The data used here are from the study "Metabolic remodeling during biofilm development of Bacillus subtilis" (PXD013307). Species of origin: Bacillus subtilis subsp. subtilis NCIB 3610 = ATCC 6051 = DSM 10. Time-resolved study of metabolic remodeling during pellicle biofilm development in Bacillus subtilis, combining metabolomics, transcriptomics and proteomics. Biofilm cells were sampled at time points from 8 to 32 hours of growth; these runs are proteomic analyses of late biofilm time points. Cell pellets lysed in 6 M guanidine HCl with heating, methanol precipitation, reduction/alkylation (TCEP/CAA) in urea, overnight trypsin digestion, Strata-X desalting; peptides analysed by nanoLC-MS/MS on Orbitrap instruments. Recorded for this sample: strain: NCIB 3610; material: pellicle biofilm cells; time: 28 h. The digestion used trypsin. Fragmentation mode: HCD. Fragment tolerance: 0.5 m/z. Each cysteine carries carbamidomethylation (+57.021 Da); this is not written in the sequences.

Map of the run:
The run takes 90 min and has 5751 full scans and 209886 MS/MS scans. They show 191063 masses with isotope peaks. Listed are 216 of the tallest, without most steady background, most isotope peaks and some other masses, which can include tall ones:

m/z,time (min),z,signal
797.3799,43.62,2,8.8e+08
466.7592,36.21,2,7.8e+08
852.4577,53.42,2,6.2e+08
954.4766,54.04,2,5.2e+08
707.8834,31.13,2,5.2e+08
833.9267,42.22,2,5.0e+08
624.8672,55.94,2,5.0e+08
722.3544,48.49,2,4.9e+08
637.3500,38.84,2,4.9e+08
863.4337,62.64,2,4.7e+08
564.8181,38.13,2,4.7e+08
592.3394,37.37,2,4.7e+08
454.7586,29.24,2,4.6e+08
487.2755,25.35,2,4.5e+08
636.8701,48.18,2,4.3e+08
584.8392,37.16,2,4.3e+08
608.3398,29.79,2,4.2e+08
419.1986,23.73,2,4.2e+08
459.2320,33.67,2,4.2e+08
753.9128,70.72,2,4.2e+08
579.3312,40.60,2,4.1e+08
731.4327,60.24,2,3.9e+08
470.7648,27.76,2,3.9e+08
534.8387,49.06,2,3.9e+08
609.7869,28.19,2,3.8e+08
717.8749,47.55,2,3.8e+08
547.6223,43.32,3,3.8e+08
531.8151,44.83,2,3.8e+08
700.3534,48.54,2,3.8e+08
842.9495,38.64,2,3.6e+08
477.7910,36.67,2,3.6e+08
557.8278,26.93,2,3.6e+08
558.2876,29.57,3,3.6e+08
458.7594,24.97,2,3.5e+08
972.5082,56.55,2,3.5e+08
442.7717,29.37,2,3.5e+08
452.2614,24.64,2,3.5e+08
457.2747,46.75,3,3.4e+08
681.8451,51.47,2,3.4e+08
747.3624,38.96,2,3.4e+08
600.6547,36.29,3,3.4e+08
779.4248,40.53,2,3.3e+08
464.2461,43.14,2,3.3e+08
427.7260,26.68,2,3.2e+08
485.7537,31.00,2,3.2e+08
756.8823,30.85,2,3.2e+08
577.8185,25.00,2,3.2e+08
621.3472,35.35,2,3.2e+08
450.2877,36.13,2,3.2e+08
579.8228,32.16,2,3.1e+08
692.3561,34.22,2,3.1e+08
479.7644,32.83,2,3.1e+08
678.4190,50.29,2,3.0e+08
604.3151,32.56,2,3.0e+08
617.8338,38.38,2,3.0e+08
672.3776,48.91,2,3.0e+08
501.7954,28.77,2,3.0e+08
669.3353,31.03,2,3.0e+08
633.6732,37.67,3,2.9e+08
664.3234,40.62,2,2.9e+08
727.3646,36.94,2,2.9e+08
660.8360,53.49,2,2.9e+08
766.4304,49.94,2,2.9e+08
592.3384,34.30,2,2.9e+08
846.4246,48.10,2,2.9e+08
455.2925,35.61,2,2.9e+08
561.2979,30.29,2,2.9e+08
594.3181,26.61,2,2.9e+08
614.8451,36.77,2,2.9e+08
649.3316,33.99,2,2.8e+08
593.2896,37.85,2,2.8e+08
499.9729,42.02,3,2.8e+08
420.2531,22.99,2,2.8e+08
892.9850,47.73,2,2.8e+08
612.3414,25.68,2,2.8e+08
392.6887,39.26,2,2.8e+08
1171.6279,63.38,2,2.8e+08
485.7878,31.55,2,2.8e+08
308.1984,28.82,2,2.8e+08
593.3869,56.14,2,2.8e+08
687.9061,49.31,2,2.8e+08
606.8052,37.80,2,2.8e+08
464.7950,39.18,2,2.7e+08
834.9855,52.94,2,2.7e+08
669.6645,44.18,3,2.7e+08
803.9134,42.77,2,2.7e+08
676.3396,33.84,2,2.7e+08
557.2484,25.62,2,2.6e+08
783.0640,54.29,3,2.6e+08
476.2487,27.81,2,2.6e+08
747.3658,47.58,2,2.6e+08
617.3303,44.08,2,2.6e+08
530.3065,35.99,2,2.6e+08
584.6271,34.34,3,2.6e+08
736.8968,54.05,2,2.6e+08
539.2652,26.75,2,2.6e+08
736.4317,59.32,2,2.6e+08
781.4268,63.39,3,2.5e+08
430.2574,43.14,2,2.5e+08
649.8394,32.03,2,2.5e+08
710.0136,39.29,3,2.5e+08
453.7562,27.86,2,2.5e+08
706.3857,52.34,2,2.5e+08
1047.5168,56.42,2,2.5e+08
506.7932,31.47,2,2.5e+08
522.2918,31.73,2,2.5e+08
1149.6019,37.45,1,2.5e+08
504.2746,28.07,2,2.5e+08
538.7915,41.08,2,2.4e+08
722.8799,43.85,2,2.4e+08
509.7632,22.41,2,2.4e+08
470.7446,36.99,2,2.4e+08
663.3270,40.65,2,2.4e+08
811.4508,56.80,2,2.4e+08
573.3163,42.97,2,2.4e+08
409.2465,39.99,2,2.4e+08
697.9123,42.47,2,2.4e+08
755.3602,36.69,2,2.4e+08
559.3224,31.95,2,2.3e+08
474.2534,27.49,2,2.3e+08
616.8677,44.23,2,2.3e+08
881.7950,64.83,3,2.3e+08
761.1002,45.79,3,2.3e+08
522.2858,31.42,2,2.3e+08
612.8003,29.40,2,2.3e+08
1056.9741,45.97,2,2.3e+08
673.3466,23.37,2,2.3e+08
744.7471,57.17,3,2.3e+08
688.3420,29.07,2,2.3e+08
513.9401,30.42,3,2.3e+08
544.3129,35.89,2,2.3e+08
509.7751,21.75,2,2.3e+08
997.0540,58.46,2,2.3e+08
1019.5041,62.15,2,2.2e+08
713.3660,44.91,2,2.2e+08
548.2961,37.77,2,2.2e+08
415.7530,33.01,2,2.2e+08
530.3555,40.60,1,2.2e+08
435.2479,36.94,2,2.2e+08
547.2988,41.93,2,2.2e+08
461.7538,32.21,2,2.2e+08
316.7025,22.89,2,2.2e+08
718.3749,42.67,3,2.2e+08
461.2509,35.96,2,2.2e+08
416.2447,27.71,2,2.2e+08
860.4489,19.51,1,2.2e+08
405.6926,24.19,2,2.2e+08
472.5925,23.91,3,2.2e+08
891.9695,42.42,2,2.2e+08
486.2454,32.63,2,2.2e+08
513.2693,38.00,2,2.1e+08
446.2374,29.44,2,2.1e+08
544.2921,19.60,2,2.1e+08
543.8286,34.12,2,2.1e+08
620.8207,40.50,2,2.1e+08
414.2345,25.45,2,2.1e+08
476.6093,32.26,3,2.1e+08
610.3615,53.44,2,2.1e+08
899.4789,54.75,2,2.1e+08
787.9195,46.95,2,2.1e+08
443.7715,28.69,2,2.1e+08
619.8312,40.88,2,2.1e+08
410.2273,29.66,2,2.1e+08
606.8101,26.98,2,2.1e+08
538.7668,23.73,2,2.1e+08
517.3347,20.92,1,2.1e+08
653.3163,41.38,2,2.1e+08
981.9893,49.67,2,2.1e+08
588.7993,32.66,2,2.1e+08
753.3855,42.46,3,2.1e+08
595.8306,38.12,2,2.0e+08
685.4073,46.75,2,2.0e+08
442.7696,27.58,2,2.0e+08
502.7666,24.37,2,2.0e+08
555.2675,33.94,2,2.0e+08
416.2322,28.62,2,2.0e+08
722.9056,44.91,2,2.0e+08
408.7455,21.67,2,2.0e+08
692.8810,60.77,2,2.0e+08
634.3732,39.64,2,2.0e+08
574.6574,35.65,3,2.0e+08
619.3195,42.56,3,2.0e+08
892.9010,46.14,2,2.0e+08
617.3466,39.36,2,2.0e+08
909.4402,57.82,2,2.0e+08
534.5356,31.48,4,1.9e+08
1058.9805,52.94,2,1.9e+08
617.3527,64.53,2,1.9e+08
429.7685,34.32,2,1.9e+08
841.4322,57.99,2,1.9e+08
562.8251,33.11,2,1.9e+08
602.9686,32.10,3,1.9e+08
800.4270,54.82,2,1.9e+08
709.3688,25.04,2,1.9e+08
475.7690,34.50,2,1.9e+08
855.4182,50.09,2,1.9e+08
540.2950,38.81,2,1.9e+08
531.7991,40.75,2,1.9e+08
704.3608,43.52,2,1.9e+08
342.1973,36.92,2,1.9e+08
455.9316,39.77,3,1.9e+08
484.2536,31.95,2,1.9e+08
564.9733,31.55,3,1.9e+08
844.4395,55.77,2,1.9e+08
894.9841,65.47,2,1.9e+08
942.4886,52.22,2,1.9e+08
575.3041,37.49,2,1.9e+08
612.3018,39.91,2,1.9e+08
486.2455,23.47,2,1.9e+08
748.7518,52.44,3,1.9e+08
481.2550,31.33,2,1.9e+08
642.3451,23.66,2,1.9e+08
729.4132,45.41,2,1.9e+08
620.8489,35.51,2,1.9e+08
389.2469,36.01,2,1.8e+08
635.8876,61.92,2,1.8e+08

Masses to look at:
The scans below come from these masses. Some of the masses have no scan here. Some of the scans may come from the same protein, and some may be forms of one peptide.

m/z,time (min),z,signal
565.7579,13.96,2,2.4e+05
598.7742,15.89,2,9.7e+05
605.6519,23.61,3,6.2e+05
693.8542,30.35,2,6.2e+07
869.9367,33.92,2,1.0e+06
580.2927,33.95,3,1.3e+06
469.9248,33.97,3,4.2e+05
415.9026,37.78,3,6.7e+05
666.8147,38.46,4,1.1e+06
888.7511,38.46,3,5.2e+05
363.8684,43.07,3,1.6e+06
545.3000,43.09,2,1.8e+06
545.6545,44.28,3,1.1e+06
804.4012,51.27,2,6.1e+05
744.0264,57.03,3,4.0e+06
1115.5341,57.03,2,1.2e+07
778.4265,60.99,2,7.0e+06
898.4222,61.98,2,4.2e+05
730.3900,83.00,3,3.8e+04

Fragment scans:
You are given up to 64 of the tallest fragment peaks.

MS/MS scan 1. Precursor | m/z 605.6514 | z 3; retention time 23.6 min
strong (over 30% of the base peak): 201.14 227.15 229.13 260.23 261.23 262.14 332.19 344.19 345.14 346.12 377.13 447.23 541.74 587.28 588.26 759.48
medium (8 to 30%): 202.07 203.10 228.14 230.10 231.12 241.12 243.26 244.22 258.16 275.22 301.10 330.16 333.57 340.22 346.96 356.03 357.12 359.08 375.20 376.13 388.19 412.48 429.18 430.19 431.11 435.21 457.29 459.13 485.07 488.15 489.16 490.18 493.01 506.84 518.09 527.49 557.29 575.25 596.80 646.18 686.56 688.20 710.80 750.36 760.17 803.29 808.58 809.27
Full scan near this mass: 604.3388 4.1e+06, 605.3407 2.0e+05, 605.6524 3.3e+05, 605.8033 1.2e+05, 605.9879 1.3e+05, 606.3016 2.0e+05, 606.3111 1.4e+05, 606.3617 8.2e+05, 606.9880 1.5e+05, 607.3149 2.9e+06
Peak identities: 275.22 -> y_2 | 332.19 -> y_3 | 447.23 -> y_4 | 575.25 -> y_5 | 803.29 -> y_7 | 710.80 -> y_12++ | 759.48 -> y_13++ | 258.16 -> y_2-NH3 | 429.18 -> y_4-H2O | 506.84 -> b_9++ or y_13+++ | 557.29 -> y_5-H2O or b_15+++
ID: VVVPEEEETDIKN[+0.9840]GKK (98%)
Protein: Transcription termination/antitermination protein NusG (nusG, Q06795)

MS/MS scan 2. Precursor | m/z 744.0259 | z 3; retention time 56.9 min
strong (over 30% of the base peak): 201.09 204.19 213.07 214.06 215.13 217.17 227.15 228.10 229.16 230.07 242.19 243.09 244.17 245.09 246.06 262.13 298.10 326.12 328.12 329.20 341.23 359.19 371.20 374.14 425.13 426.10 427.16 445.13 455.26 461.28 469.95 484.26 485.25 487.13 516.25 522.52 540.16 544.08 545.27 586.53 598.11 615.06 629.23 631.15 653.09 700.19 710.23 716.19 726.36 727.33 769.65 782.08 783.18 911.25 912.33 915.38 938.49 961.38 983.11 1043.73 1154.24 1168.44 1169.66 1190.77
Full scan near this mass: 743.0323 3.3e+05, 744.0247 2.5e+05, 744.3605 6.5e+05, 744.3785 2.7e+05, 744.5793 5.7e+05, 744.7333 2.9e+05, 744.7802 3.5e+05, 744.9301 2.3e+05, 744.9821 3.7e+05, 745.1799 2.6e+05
Peak identities: 262.13 -> y_2 | 425.13 -> y_3 | 540.16 -> y_4 | 653.09 -> y_5 | 782.08 -> y_6 | 911.25 -> y_7 | 1168.44 -> y_10 | 213.07 -> b_2 | 328.12 -> b_3 | 629.23 -> b_6 | 700.19 -> b_7 | 961.38 -> b_9 | 912.33 -> y_7 isotope
ID: VIDGPFANFTGSIEEIDYDK (99%)
Protein: Transcription termination/antitermination protein NusG (nusG, Q06795)

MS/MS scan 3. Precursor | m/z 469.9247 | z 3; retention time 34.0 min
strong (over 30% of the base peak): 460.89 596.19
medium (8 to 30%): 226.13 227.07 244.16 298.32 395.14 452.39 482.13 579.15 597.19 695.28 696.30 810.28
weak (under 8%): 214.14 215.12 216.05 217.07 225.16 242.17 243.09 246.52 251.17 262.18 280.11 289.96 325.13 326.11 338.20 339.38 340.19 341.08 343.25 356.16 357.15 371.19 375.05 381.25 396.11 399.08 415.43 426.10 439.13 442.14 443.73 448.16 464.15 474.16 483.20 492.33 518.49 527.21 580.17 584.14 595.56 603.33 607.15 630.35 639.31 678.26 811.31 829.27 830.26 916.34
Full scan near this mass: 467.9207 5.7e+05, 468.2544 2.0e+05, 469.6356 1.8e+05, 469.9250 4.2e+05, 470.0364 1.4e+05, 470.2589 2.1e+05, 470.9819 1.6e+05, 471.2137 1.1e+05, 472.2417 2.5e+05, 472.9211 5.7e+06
Peak identities: 375.05 -> y_3 | 603.33 -> y_5 | 829.27 -> y_7 | 527.21 -> y_9++ | 242.17 -> b_2 | 579.15 -> b_5 | 244.16 -> y_2-H2O | 580.17 -> b_5 isotope
ID: IQLHSPEEVLSR (99%)
Protein: Uncharacterized protein YclD (yclD, C0SPB5)

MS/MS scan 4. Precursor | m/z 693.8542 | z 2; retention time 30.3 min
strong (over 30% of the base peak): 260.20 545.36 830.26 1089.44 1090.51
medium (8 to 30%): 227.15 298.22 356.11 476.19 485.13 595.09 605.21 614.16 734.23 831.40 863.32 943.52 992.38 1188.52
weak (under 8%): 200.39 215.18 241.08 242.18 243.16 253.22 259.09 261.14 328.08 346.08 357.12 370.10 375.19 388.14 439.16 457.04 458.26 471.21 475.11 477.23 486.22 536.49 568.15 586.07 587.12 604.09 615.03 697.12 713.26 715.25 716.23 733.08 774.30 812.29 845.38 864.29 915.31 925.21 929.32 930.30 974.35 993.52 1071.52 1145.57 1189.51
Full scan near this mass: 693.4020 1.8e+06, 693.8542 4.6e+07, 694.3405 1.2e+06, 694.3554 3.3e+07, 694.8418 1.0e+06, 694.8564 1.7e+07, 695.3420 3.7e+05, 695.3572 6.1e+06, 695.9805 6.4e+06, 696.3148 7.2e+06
Peak identities: 260.20 -> y_2 | 375.19 -> y_3 | 476.19 -> y_4 | 605.21 -> y_5 | 734.23 -> y_6 | 863.32 -> y_7 | 992.38 -> y_8 | 1089.44 -> y_9 | 545.36 -> y_9++ | 1188.52 -> y_10 | 595.09 -> y_10++ | 298.22 -> b_3 | 845.38 -> y_7-H2O | 974.35 -> y_8-H2O | 1071.52 -> y_9-H2O | 477.23 -> y_4 isotope | 864.29 -> y_7 isotope | 993.52 -> y_8 isotope | 1090.51 -> y_9 isotope | 1189.51 -> y_10 isotope
ID: VVVPEEEETDIK (99%)
Protein: Transcription termination/antitermination protein NusG (nusG, Q06795)

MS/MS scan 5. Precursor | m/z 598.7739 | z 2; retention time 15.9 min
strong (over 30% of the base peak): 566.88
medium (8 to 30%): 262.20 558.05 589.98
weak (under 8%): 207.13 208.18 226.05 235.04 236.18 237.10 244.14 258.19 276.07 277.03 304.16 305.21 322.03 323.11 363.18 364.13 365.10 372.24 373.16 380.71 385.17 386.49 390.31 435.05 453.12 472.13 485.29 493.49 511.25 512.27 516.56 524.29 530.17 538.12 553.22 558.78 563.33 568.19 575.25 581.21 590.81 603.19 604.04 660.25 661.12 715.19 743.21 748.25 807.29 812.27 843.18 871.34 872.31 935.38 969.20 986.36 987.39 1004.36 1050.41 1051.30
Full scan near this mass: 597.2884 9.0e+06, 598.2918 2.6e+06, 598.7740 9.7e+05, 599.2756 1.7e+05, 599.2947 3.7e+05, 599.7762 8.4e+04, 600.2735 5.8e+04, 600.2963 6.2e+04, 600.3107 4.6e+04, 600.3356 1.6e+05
Peak identities: 262.20 -> y_2 | 363.18 -> y_6++ | 385.17 -> b_3 | 472.13 -> b_4 | 603.19 -> b_5 | 660.25 -> b_6 | 807.29 -> b_7 | 935.38 -> b_8 | 1050.41 -> b_9 | 244.14 -> y_2-H2O | 373.16 -> y_3-NH3 | 589.98 -> precursor-H2O++ | 604.04 -> b_5 isotope | 661.12 -> b_6 isotope | 1051.30 -> b_9 isotope
ID: RVESMGM[+15.9949]QDK (90%) / RVESM[+15.9949]GMQDK (5%)
The site of the modification is ambiguous.
Protein: Transcription termination/antitermination protein NusG (nusG, Q06795)

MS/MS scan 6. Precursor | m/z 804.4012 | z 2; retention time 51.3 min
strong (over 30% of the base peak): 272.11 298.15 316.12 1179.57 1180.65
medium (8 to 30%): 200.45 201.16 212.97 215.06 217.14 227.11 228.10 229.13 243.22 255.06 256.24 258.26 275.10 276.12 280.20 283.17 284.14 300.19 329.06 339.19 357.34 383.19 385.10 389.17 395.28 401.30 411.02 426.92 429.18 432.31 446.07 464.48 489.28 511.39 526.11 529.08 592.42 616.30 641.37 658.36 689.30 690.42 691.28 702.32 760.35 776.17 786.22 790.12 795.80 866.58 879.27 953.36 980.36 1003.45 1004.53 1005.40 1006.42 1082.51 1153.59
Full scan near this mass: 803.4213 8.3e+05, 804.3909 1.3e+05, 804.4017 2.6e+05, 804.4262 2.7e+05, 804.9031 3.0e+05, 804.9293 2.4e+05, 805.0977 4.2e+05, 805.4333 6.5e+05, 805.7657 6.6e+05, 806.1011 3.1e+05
Peak identities: 432.31 -> y_4 | 866.58 -> y_8 | 953.36 -> y_9 | 1082.51 -> y_10 | 1179.57 -> y_11 | 690.42 -> y_13++ | 229.13 -> b_2 | 316.12 -> b_3 | 429.18 -> b_4 | 526.11 -> b_5 | 298.15 -> b_3-H2O | 201.16 -> a_2 | 401.30 -> a_4 | 1180.65 -> y_11 isotope
ID: MPSLPESGFVMSGIR (99%)
Protein: Fatty-acid peroxygenase (cypC, O31440)

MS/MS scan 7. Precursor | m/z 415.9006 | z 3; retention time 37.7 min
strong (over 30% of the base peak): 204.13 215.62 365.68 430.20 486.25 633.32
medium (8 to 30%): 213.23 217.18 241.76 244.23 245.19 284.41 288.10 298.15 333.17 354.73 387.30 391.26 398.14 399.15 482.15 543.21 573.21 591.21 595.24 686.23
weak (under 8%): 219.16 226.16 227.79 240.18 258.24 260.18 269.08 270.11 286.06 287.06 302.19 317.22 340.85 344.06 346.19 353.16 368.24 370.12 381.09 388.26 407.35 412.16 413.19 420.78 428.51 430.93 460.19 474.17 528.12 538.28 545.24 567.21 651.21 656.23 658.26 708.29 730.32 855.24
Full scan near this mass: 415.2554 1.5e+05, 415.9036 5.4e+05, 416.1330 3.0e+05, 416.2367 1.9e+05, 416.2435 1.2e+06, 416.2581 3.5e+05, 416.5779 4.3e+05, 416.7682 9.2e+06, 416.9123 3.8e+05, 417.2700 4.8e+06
Peak identities: 244.23 -> y_2 | 391.26 -> y_3 | 538.28 -> y_4 | 651.21 -> y_5 | 545.24 -> y_9++ | 288.10 -> b_2 | 213.23 -> b_3++ | 482.15 -> b_4 | 241.76 -> b_4++ | 595.24 -> b_5 | 298.15 -> b_5++ | 708.29 -> b_6 | 354.73 -> b_6++ | 226.16 -> y_2-H2O | 260.18 -> a_2
ID: RMHGIIFFPK (90%)
Protein: Phenolic acid decarboxylase PadC (padC, O07006)

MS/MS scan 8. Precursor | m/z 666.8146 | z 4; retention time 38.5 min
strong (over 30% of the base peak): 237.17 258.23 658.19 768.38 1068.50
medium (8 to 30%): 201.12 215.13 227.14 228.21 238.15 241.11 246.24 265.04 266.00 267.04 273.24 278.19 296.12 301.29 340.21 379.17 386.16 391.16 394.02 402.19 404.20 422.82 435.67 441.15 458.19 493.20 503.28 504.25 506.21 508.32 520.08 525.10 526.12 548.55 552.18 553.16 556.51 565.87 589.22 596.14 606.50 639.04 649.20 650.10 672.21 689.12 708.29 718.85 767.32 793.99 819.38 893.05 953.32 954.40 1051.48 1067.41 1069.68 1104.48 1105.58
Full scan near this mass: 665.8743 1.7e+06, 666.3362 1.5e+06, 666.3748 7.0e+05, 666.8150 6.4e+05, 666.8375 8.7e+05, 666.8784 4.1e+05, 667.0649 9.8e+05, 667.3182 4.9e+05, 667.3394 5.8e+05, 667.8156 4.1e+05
Peak identities: 278.19 -> y_2 | 391.16 -> y_3 | 506.21 -> y_4 | 639.04 -> y_10++ | 718.85 -> y_11++ | 768.38 -> y_12++ | 552.18 -> b_4 | 689.12 -> b_5 | 458.19 -> b_7++ | 258.23 -> a_2
ID: WVHEHPEITVCYQNDHIDLMK (99%)
Protein: Phenolic acid decarboxylase PadC (padC, O07006)

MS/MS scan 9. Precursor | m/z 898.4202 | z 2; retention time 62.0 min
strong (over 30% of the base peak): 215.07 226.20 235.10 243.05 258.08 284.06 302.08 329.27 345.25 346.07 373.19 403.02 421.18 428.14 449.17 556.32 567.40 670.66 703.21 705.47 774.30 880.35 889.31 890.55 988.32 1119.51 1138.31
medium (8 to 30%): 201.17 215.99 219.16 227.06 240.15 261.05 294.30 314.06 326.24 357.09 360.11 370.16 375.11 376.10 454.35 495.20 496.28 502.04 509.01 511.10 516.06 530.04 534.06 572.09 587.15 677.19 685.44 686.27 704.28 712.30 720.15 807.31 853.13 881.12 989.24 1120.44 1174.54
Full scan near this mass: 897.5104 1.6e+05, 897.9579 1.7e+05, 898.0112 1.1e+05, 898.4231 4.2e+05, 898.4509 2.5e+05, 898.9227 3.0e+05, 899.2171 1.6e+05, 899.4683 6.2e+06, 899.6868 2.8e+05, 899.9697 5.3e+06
Peak identities: 329.27 -> y_3 | 428.14 -> y_4 | 556.32 -> y_6 | 703.21 -> y_7 | 774.30 -> y_8 | 988.32 -> y_10 | 1119.51 -> y_11 | 302.08 -> b_3 | 449.17 -> b_4 | 677.19 -> b_6 | 685.44 -> y_7-H2O | 686.27 -> y_7-NH3 | 284.06 -> b_3-H2O | 534.06 -> a_5 | 704.28 -> y_7 isotope | 989.24 -> y_10 isotope | 1120.44 -> y_11 isotope
ID: ADDFIDMVDAFGAVGPR (99%)
Protein: Fatty-acid peroxygenase (cypC, O31440)

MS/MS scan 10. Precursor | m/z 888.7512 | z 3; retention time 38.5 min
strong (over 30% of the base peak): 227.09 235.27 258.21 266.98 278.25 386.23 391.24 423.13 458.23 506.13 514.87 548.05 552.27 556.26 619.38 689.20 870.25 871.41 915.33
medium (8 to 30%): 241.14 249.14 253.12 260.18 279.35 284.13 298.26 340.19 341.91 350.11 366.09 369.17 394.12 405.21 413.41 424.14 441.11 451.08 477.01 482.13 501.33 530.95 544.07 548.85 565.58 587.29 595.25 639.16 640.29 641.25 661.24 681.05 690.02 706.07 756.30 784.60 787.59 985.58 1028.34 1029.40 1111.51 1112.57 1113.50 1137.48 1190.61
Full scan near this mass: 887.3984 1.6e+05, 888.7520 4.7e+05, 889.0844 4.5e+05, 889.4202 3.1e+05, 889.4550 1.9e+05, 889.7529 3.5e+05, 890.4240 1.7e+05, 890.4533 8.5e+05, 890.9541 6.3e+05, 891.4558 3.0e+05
The same neutral mass as scan 8, at another charge and at about the same time. Recurring here: that scan's b_4, b_5, b_7++, y_2, y_3, y_4 and y_10++.
Peak identities: 278.25 -> y_2 | 391.24 -> y_3 | 506.13 -> y_4 | 619.38 -> y_5 | 756.30 -> y_6 | 871.41 -> y_7 | 985.58 -> y_8 | 1113.50 -> y_9 | 639.16 -> y_10++ | 423.13 -> b_3 | 552.27 -> b_4 | 689.20 -> b_5 | 915.33 -> b_7 | 458.23 -> b_7++ | 1028.34 -> b_8 | 514.87 -> b_8++ | 565.58 -> b_9++ | 1137.48 -> b_18++ | 260.18 -> y_2-H2O | 405.21 -> b_3-H2O | 1111.51 -> b_9-H2O | 258.21 -> a_2 | 424.14 -> b_3 isotope | 690.02 -> b_5 isotope | 1112.57 -> b_9-H2O isotope
ID: WVHEHPEITVCYQNDHIDLMK (99%)
Protein: Phenolic acid decarboxylase PadC (padC, O07006)

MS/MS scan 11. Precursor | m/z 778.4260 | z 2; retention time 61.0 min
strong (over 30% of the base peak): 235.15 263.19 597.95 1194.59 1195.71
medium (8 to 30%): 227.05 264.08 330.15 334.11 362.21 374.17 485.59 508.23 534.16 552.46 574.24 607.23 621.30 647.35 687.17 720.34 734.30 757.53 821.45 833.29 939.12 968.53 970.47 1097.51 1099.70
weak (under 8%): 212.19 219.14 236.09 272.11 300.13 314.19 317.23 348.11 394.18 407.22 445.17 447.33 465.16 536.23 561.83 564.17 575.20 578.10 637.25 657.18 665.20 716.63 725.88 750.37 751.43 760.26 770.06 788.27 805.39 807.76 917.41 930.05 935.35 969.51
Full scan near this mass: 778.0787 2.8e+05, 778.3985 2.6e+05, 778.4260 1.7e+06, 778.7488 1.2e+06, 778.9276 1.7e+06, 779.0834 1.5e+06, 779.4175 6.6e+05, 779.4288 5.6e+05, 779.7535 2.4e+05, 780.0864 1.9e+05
Peak identities: 407.22 -> y_3 | 508.23 -> y_4 | 621.30 -> y_5 | 750.37 -> y_6 | 821.45 -> y_7 | 968.53 -> y_8 | 1097.51 -> y_9 | 1194.59 -> y_10 | 597.95 -> y_10++ | 647.35 -> y_11++ | 263.19 -> b_2 | 362.21 -> b_3 | 935.35 -> b_8 | 917.41 -> b_8-H2O | 235.15 -> a_2 | 334.11 -> a_3 | 969.51 -> y_8 isotope | 1195.71 -> y_10 isotope
ID: YVVPEFAEITFLK (99%)
Protein: Phenolic acid decarboxylase PadC (padC, O07006)

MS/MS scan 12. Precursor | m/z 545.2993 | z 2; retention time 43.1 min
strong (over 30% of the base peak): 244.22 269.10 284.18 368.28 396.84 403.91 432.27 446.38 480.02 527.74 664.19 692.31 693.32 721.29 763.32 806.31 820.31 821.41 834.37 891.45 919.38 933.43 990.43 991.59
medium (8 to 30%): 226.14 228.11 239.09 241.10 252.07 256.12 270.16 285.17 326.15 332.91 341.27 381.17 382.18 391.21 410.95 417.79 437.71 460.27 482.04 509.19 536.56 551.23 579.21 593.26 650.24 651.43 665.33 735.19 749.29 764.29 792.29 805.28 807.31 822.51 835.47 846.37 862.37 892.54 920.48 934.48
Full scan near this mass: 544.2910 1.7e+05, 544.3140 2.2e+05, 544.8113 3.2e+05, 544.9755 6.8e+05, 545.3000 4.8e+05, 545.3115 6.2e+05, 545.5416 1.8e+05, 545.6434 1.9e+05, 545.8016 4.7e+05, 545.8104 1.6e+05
Relative to scan 7, the neutral mass is about 156.10 Da lighter. Shared peaks include that scan's y_2 and y_3. Shifted by that mass: scan 7's b_4 to 326.15 (b_3 here).
Peak identities: 244.22 -> y_2 | 391.21 -> y_3 | 480.02 -> y_8++ | 269.10 -> b_2 | 326.15 -> b_3 | 846.37 -> b_7 | 226.14 -> y_2-H2O | 241.10 -> a_2 | 536.56 -> precursor-H2O++
ID: MHGIIFFPK (99%)
Protein: Phenolic acid decarboxylase PadC (padC, O07006)

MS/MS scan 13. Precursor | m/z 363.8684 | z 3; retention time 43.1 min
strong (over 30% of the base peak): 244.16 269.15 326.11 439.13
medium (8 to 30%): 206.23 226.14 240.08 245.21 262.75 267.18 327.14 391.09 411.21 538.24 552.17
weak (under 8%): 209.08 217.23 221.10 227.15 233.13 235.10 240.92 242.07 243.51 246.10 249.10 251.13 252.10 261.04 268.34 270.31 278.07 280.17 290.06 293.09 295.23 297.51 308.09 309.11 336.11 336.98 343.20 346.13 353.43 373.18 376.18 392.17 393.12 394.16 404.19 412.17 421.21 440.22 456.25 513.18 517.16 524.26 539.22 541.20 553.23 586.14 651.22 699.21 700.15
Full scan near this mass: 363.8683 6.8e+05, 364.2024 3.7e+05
The same neutral mass as scan 12, in a different charge state and at about the same time. The peaks in common include scan 12's b_2, y_2 and y_3.
Peak identities: 244.16 -> y_2 | 391.09 -> y_3 | 538.24 -> y_4 | 411.21 -> y_7++ | 269.15 -> b_2 | 439.13 -> b_4 | 552.17 -> b_5 | 699.21 -> b_6 | 226.14 -> y_2-H2O | 308.09 -> b_3-H2O | 326.11 -> b_3 or y_5++ | 392.17 -> y_3 isotope | 440.22 -> b_4 isotope | 539.22 -> y_4 isotope | 553.23 -> b_5 isotope | 700.15 -> b_6 isotope
ID: MHGIIFFPK (99%)
Protein: Phenolic acid decarboxylase PadC (padC, O07006)

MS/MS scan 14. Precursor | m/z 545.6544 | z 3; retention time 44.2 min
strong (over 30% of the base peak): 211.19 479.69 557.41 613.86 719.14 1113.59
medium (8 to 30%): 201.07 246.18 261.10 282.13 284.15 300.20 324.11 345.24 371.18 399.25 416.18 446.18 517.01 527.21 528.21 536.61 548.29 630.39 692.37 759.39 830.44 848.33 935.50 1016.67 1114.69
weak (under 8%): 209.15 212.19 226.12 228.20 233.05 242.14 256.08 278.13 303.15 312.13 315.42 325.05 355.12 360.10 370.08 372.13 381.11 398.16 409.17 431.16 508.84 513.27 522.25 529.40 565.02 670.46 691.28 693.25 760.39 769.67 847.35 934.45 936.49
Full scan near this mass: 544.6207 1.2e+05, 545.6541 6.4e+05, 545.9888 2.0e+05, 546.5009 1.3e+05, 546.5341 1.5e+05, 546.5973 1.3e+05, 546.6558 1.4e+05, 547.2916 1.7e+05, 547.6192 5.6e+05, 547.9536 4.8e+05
Peak identities: 303.15 -> y_2 | 630.39 -> y_5 | 759.39 -> y_6 | 830.44 -> y_7 | 1016.67 -> y_9 | 508.84 -> y_9++ | 1113.59 -> y_10 | 557.41 -> y_10++ | 613.86 -> y_11++ | 670.46 -> y_12++ | 719.14 -> y_13++ | 409.17 -> b_4 | 522.25 -> b_5 | 399.25 -> y_3-NH3 | 548.29 -> y_10-H2O++ | 278.13 -> b_3-H2O | 416.18 -> y_3 or y_7++ | 1114.69 -> y_10 isotope
ID: PTPLLPGEAETILKR (99%)
Protein: Transcription termination/antitermination protein NusG (nusG, Q06795)

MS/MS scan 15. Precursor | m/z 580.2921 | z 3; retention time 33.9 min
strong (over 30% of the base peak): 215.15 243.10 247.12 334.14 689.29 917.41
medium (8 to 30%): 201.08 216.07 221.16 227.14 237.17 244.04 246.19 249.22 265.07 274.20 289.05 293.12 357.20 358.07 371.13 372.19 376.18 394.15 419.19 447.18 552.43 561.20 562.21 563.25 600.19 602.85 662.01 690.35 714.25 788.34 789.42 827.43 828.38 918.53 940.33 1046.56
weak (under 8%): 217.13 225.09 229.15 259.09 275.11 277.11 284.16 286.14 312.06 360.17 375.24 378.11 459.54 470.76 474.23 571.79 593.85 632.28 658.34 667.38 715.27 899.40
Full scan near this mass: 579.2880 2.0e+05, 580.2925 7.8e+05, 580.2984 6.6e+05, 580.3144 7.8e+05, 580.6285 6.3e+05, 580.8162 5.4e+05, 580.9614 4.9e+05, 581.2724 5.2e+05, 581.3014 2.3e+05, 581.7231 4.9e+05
Peak identities: 371.13 -> y_3 | 600.19 -> y_5 | 714.25 -> y_6 | 827.43 -> y_7 | 940.33 -> y_8 | 470.76 -> y_8++ | 552.43 -> y_9++ | 602.85 -> y_10++ | 667.38 -> y_11++ | 243.10 -> b_2 | 593.85 -> y_10-H2O++ | 658.34 -> y_11-H2O++ | 225.09 -> b_2-H2O | 561.20 -> b_9-H2O++ | 215.15 -> a_2 | 378.11 -> a_3 | 715.27 -> y_6 isotope | 828.38 -> y_7 isotope
ID: EIYETYIINTQHSK (99%)
Protein: Uncharacterized protein YurQ (yurQ, O32158)

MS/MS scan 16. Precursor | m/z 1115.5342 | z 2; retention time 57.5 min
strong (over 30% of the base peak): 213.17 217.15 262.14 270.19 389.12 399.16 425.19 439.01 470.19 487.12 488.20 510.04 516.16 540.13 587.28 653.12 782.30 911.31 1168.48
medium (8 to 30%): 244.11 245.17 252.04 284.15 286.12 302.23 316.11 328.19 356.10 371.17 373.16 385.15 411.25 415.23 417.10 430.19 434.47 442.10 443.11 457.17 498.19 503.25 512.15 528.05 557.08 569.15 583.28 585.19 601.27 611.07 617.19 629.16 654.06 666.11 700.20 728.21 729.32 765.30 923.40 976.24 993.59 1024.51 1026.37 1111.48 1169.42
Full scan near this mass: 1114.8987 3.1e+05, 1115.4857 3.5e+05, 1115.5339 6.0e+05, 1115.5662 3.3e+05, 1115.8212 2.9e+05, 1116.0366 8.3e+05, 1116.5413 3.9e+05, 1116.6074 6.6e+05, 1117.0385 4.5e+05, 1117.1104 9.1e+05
The same neutral mass as scan 2, at another charge. Recurring here: scan 2's b_6, y_2, y_3, y_4, y_5, y_6, y_7 and y_10.
Peak identities: 262.14 -> y_2 | 425.19 -> y_3 | 540.13 -> y_4 | 653.12 -> y_5 | 782.30 -> y_6 | 911.31 -> y_7 | 1024.51 -> y_8 | 1111.48 -> y_9 | 1168.48 -> y_10 | 923.40 -> y_16++ | 213.17 -> b_2 | 328.19 -> b_3 | 385.15 -> b_4 | 629.16 -> b_6 | 244.11 -> y_2-H2O | 765.30 -> y_6-NH3 | 601.27 -> a_6 | 1169.42 -> y_10 isotope
ID: VIDGPFANFTGSIEEIDYDK (99%)
Protein: Transcription termination/antitermination protein NusG (nusG, Q06795)

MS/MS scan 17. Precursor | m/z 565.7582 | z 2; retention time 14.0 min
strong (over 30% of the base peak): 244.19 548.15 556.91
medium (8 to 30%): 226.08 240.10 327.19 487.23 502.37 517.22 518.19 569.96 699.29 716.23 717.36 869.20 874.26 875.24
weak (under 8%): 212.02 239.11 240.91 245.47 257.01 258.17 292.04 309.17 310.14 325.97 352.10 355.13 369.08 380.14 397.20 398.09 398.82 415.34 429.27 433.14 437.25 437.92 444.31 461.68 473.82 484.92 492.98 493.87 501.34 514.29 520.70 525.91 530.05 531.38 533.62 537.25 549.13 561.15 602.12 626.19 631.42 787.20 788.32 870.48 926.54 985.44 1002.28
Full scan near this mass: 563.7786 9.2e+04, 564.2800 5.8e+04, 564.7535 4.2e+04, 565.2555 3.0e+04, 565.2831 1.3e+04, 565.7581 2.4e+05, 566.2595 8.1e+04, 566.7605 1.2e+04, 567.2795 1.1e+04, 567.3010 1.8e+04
Peak identities: 244.19 -> y_2 | 487.23 -> y_4 | 602.12 -> y_5 | 716.23 -> y_6 | 787.20 -> y_7 | 874.26 -> y_8 | 1002.28 -> y_9 | 257.01 -> b_2 | 226.08 -> y_2-H2O | 355.13 -> y_3-H2O | 699.29 -> y_6-NH3 | 239.11 -> b_2-H2O | 240.10 -> b_2-NH3 | 325.97 -> b_3-H2O | 327.19 -> b_3-NH3 | 397.20 -> b_4-H2O | 398.09 -> b_4-NH3 | 626.19 -> b_6-H2O | 869.20 -> b_8-H2O | 556.91 -> precursor-H2O++ | 717.36 -> y_6 isotope | 788.32 -> y_7 isotope | 875.24 -> y_8 isotope
ID: QQSANDNEPK (99%)
Protein: Uncharacterized protein YurQ (yurQ, O32158)

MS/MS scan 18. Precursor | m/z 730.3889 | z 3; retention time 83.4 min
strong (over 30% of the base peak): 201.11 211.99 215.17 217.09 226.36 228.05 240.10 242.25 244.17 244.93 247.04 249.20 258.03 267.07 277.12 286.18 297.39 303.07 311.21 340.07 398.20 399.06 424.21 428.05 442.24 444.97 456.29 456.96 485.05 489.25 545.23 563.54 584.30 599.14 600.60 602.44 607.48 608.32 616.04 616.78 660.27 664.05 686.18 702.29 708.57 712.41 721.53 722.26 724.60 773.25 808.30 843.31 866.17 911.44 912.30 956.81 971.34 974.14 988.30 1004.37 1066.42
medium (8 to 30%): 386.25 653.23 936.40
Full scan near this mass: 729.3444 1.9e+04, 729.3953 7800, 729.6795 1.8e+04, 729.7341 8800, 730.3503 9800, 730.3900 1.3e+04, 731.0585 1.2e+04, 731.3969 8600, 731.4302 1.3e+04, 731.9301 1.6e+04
Peak identities: nothing assigned
ID: unknown

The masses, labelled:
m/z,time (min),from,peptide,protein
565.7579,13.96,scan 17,QQSANDNEPK,yurQ
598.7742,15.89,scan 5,RVESMGM[+15.9949]QDK (site uncertain),nusG
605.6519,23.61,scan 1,VVVPEEEETDIKN[+0.9840]GKK,nusG
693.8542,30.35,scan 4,VVVPEEEETDIK,nusG
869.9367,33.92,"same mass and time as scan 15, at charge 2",EIYETYIINTQHSK,yurQ
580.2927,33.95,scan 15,EIYETYIINTQHSK,yurQ
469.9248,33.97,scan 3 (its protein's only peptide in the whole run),IQLHSPEEVLSR,yclD (rests on one peptide)
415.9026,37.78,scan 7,RMHGIIFFPK,padC
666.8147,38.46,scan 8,WVHEHPEITVCYQNDHIDLMK,padC
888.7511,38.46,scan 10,WVHEHPEITVCYQNDHIDLMK,padC
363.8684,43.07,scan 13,MHGIIFFPK,padC
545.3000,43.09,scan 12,MHGIIFFPK,padC
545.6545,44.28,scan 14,PTPLLPGEAETILKR,nusG
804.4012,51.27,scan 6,MPSLPESGFVMSGIR,cypC
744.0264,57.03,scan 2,VIDGPFANFTGSIEEIDYDK,nusG
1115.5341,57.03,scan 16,VIDGPFANFTGSIEEIDYDK,nusG
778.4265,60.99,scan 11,YVVPEFAEITFLK,padC
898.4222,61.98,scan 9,ADDFIDMVDAFGAVGPR,cypC
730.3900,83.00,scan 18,not assigned,-

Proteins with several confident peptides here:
- Scans 1, 2, 4, 5, 14 and 16: 5 peptides of Transcription termination/antitermination protein NusG (nusG, Q06795). These scans cover residues 25-34, 38-53, 98-112 and 132-151 of its 177 residues.
- Scans 6 and 9: 2 peptides of Fatty-acid peroxygenase (cypC, O31440). These scans cover residues 163-179 and 400-414 of its 417 residues.
- Scans 7, 8, 10, 11, 12 and 13: 4 peptides of Phenolic acid decarboxylase PadC (padC, O07006). These scans cover residues 80-110 and 122-134 of its 161 residues.
- Scans 15 and 17: 2 peptides of Uncharacterized protein YurQ (yurQ, O32158). These scans cover residues 17-26 and 102-115 of its 124 residues.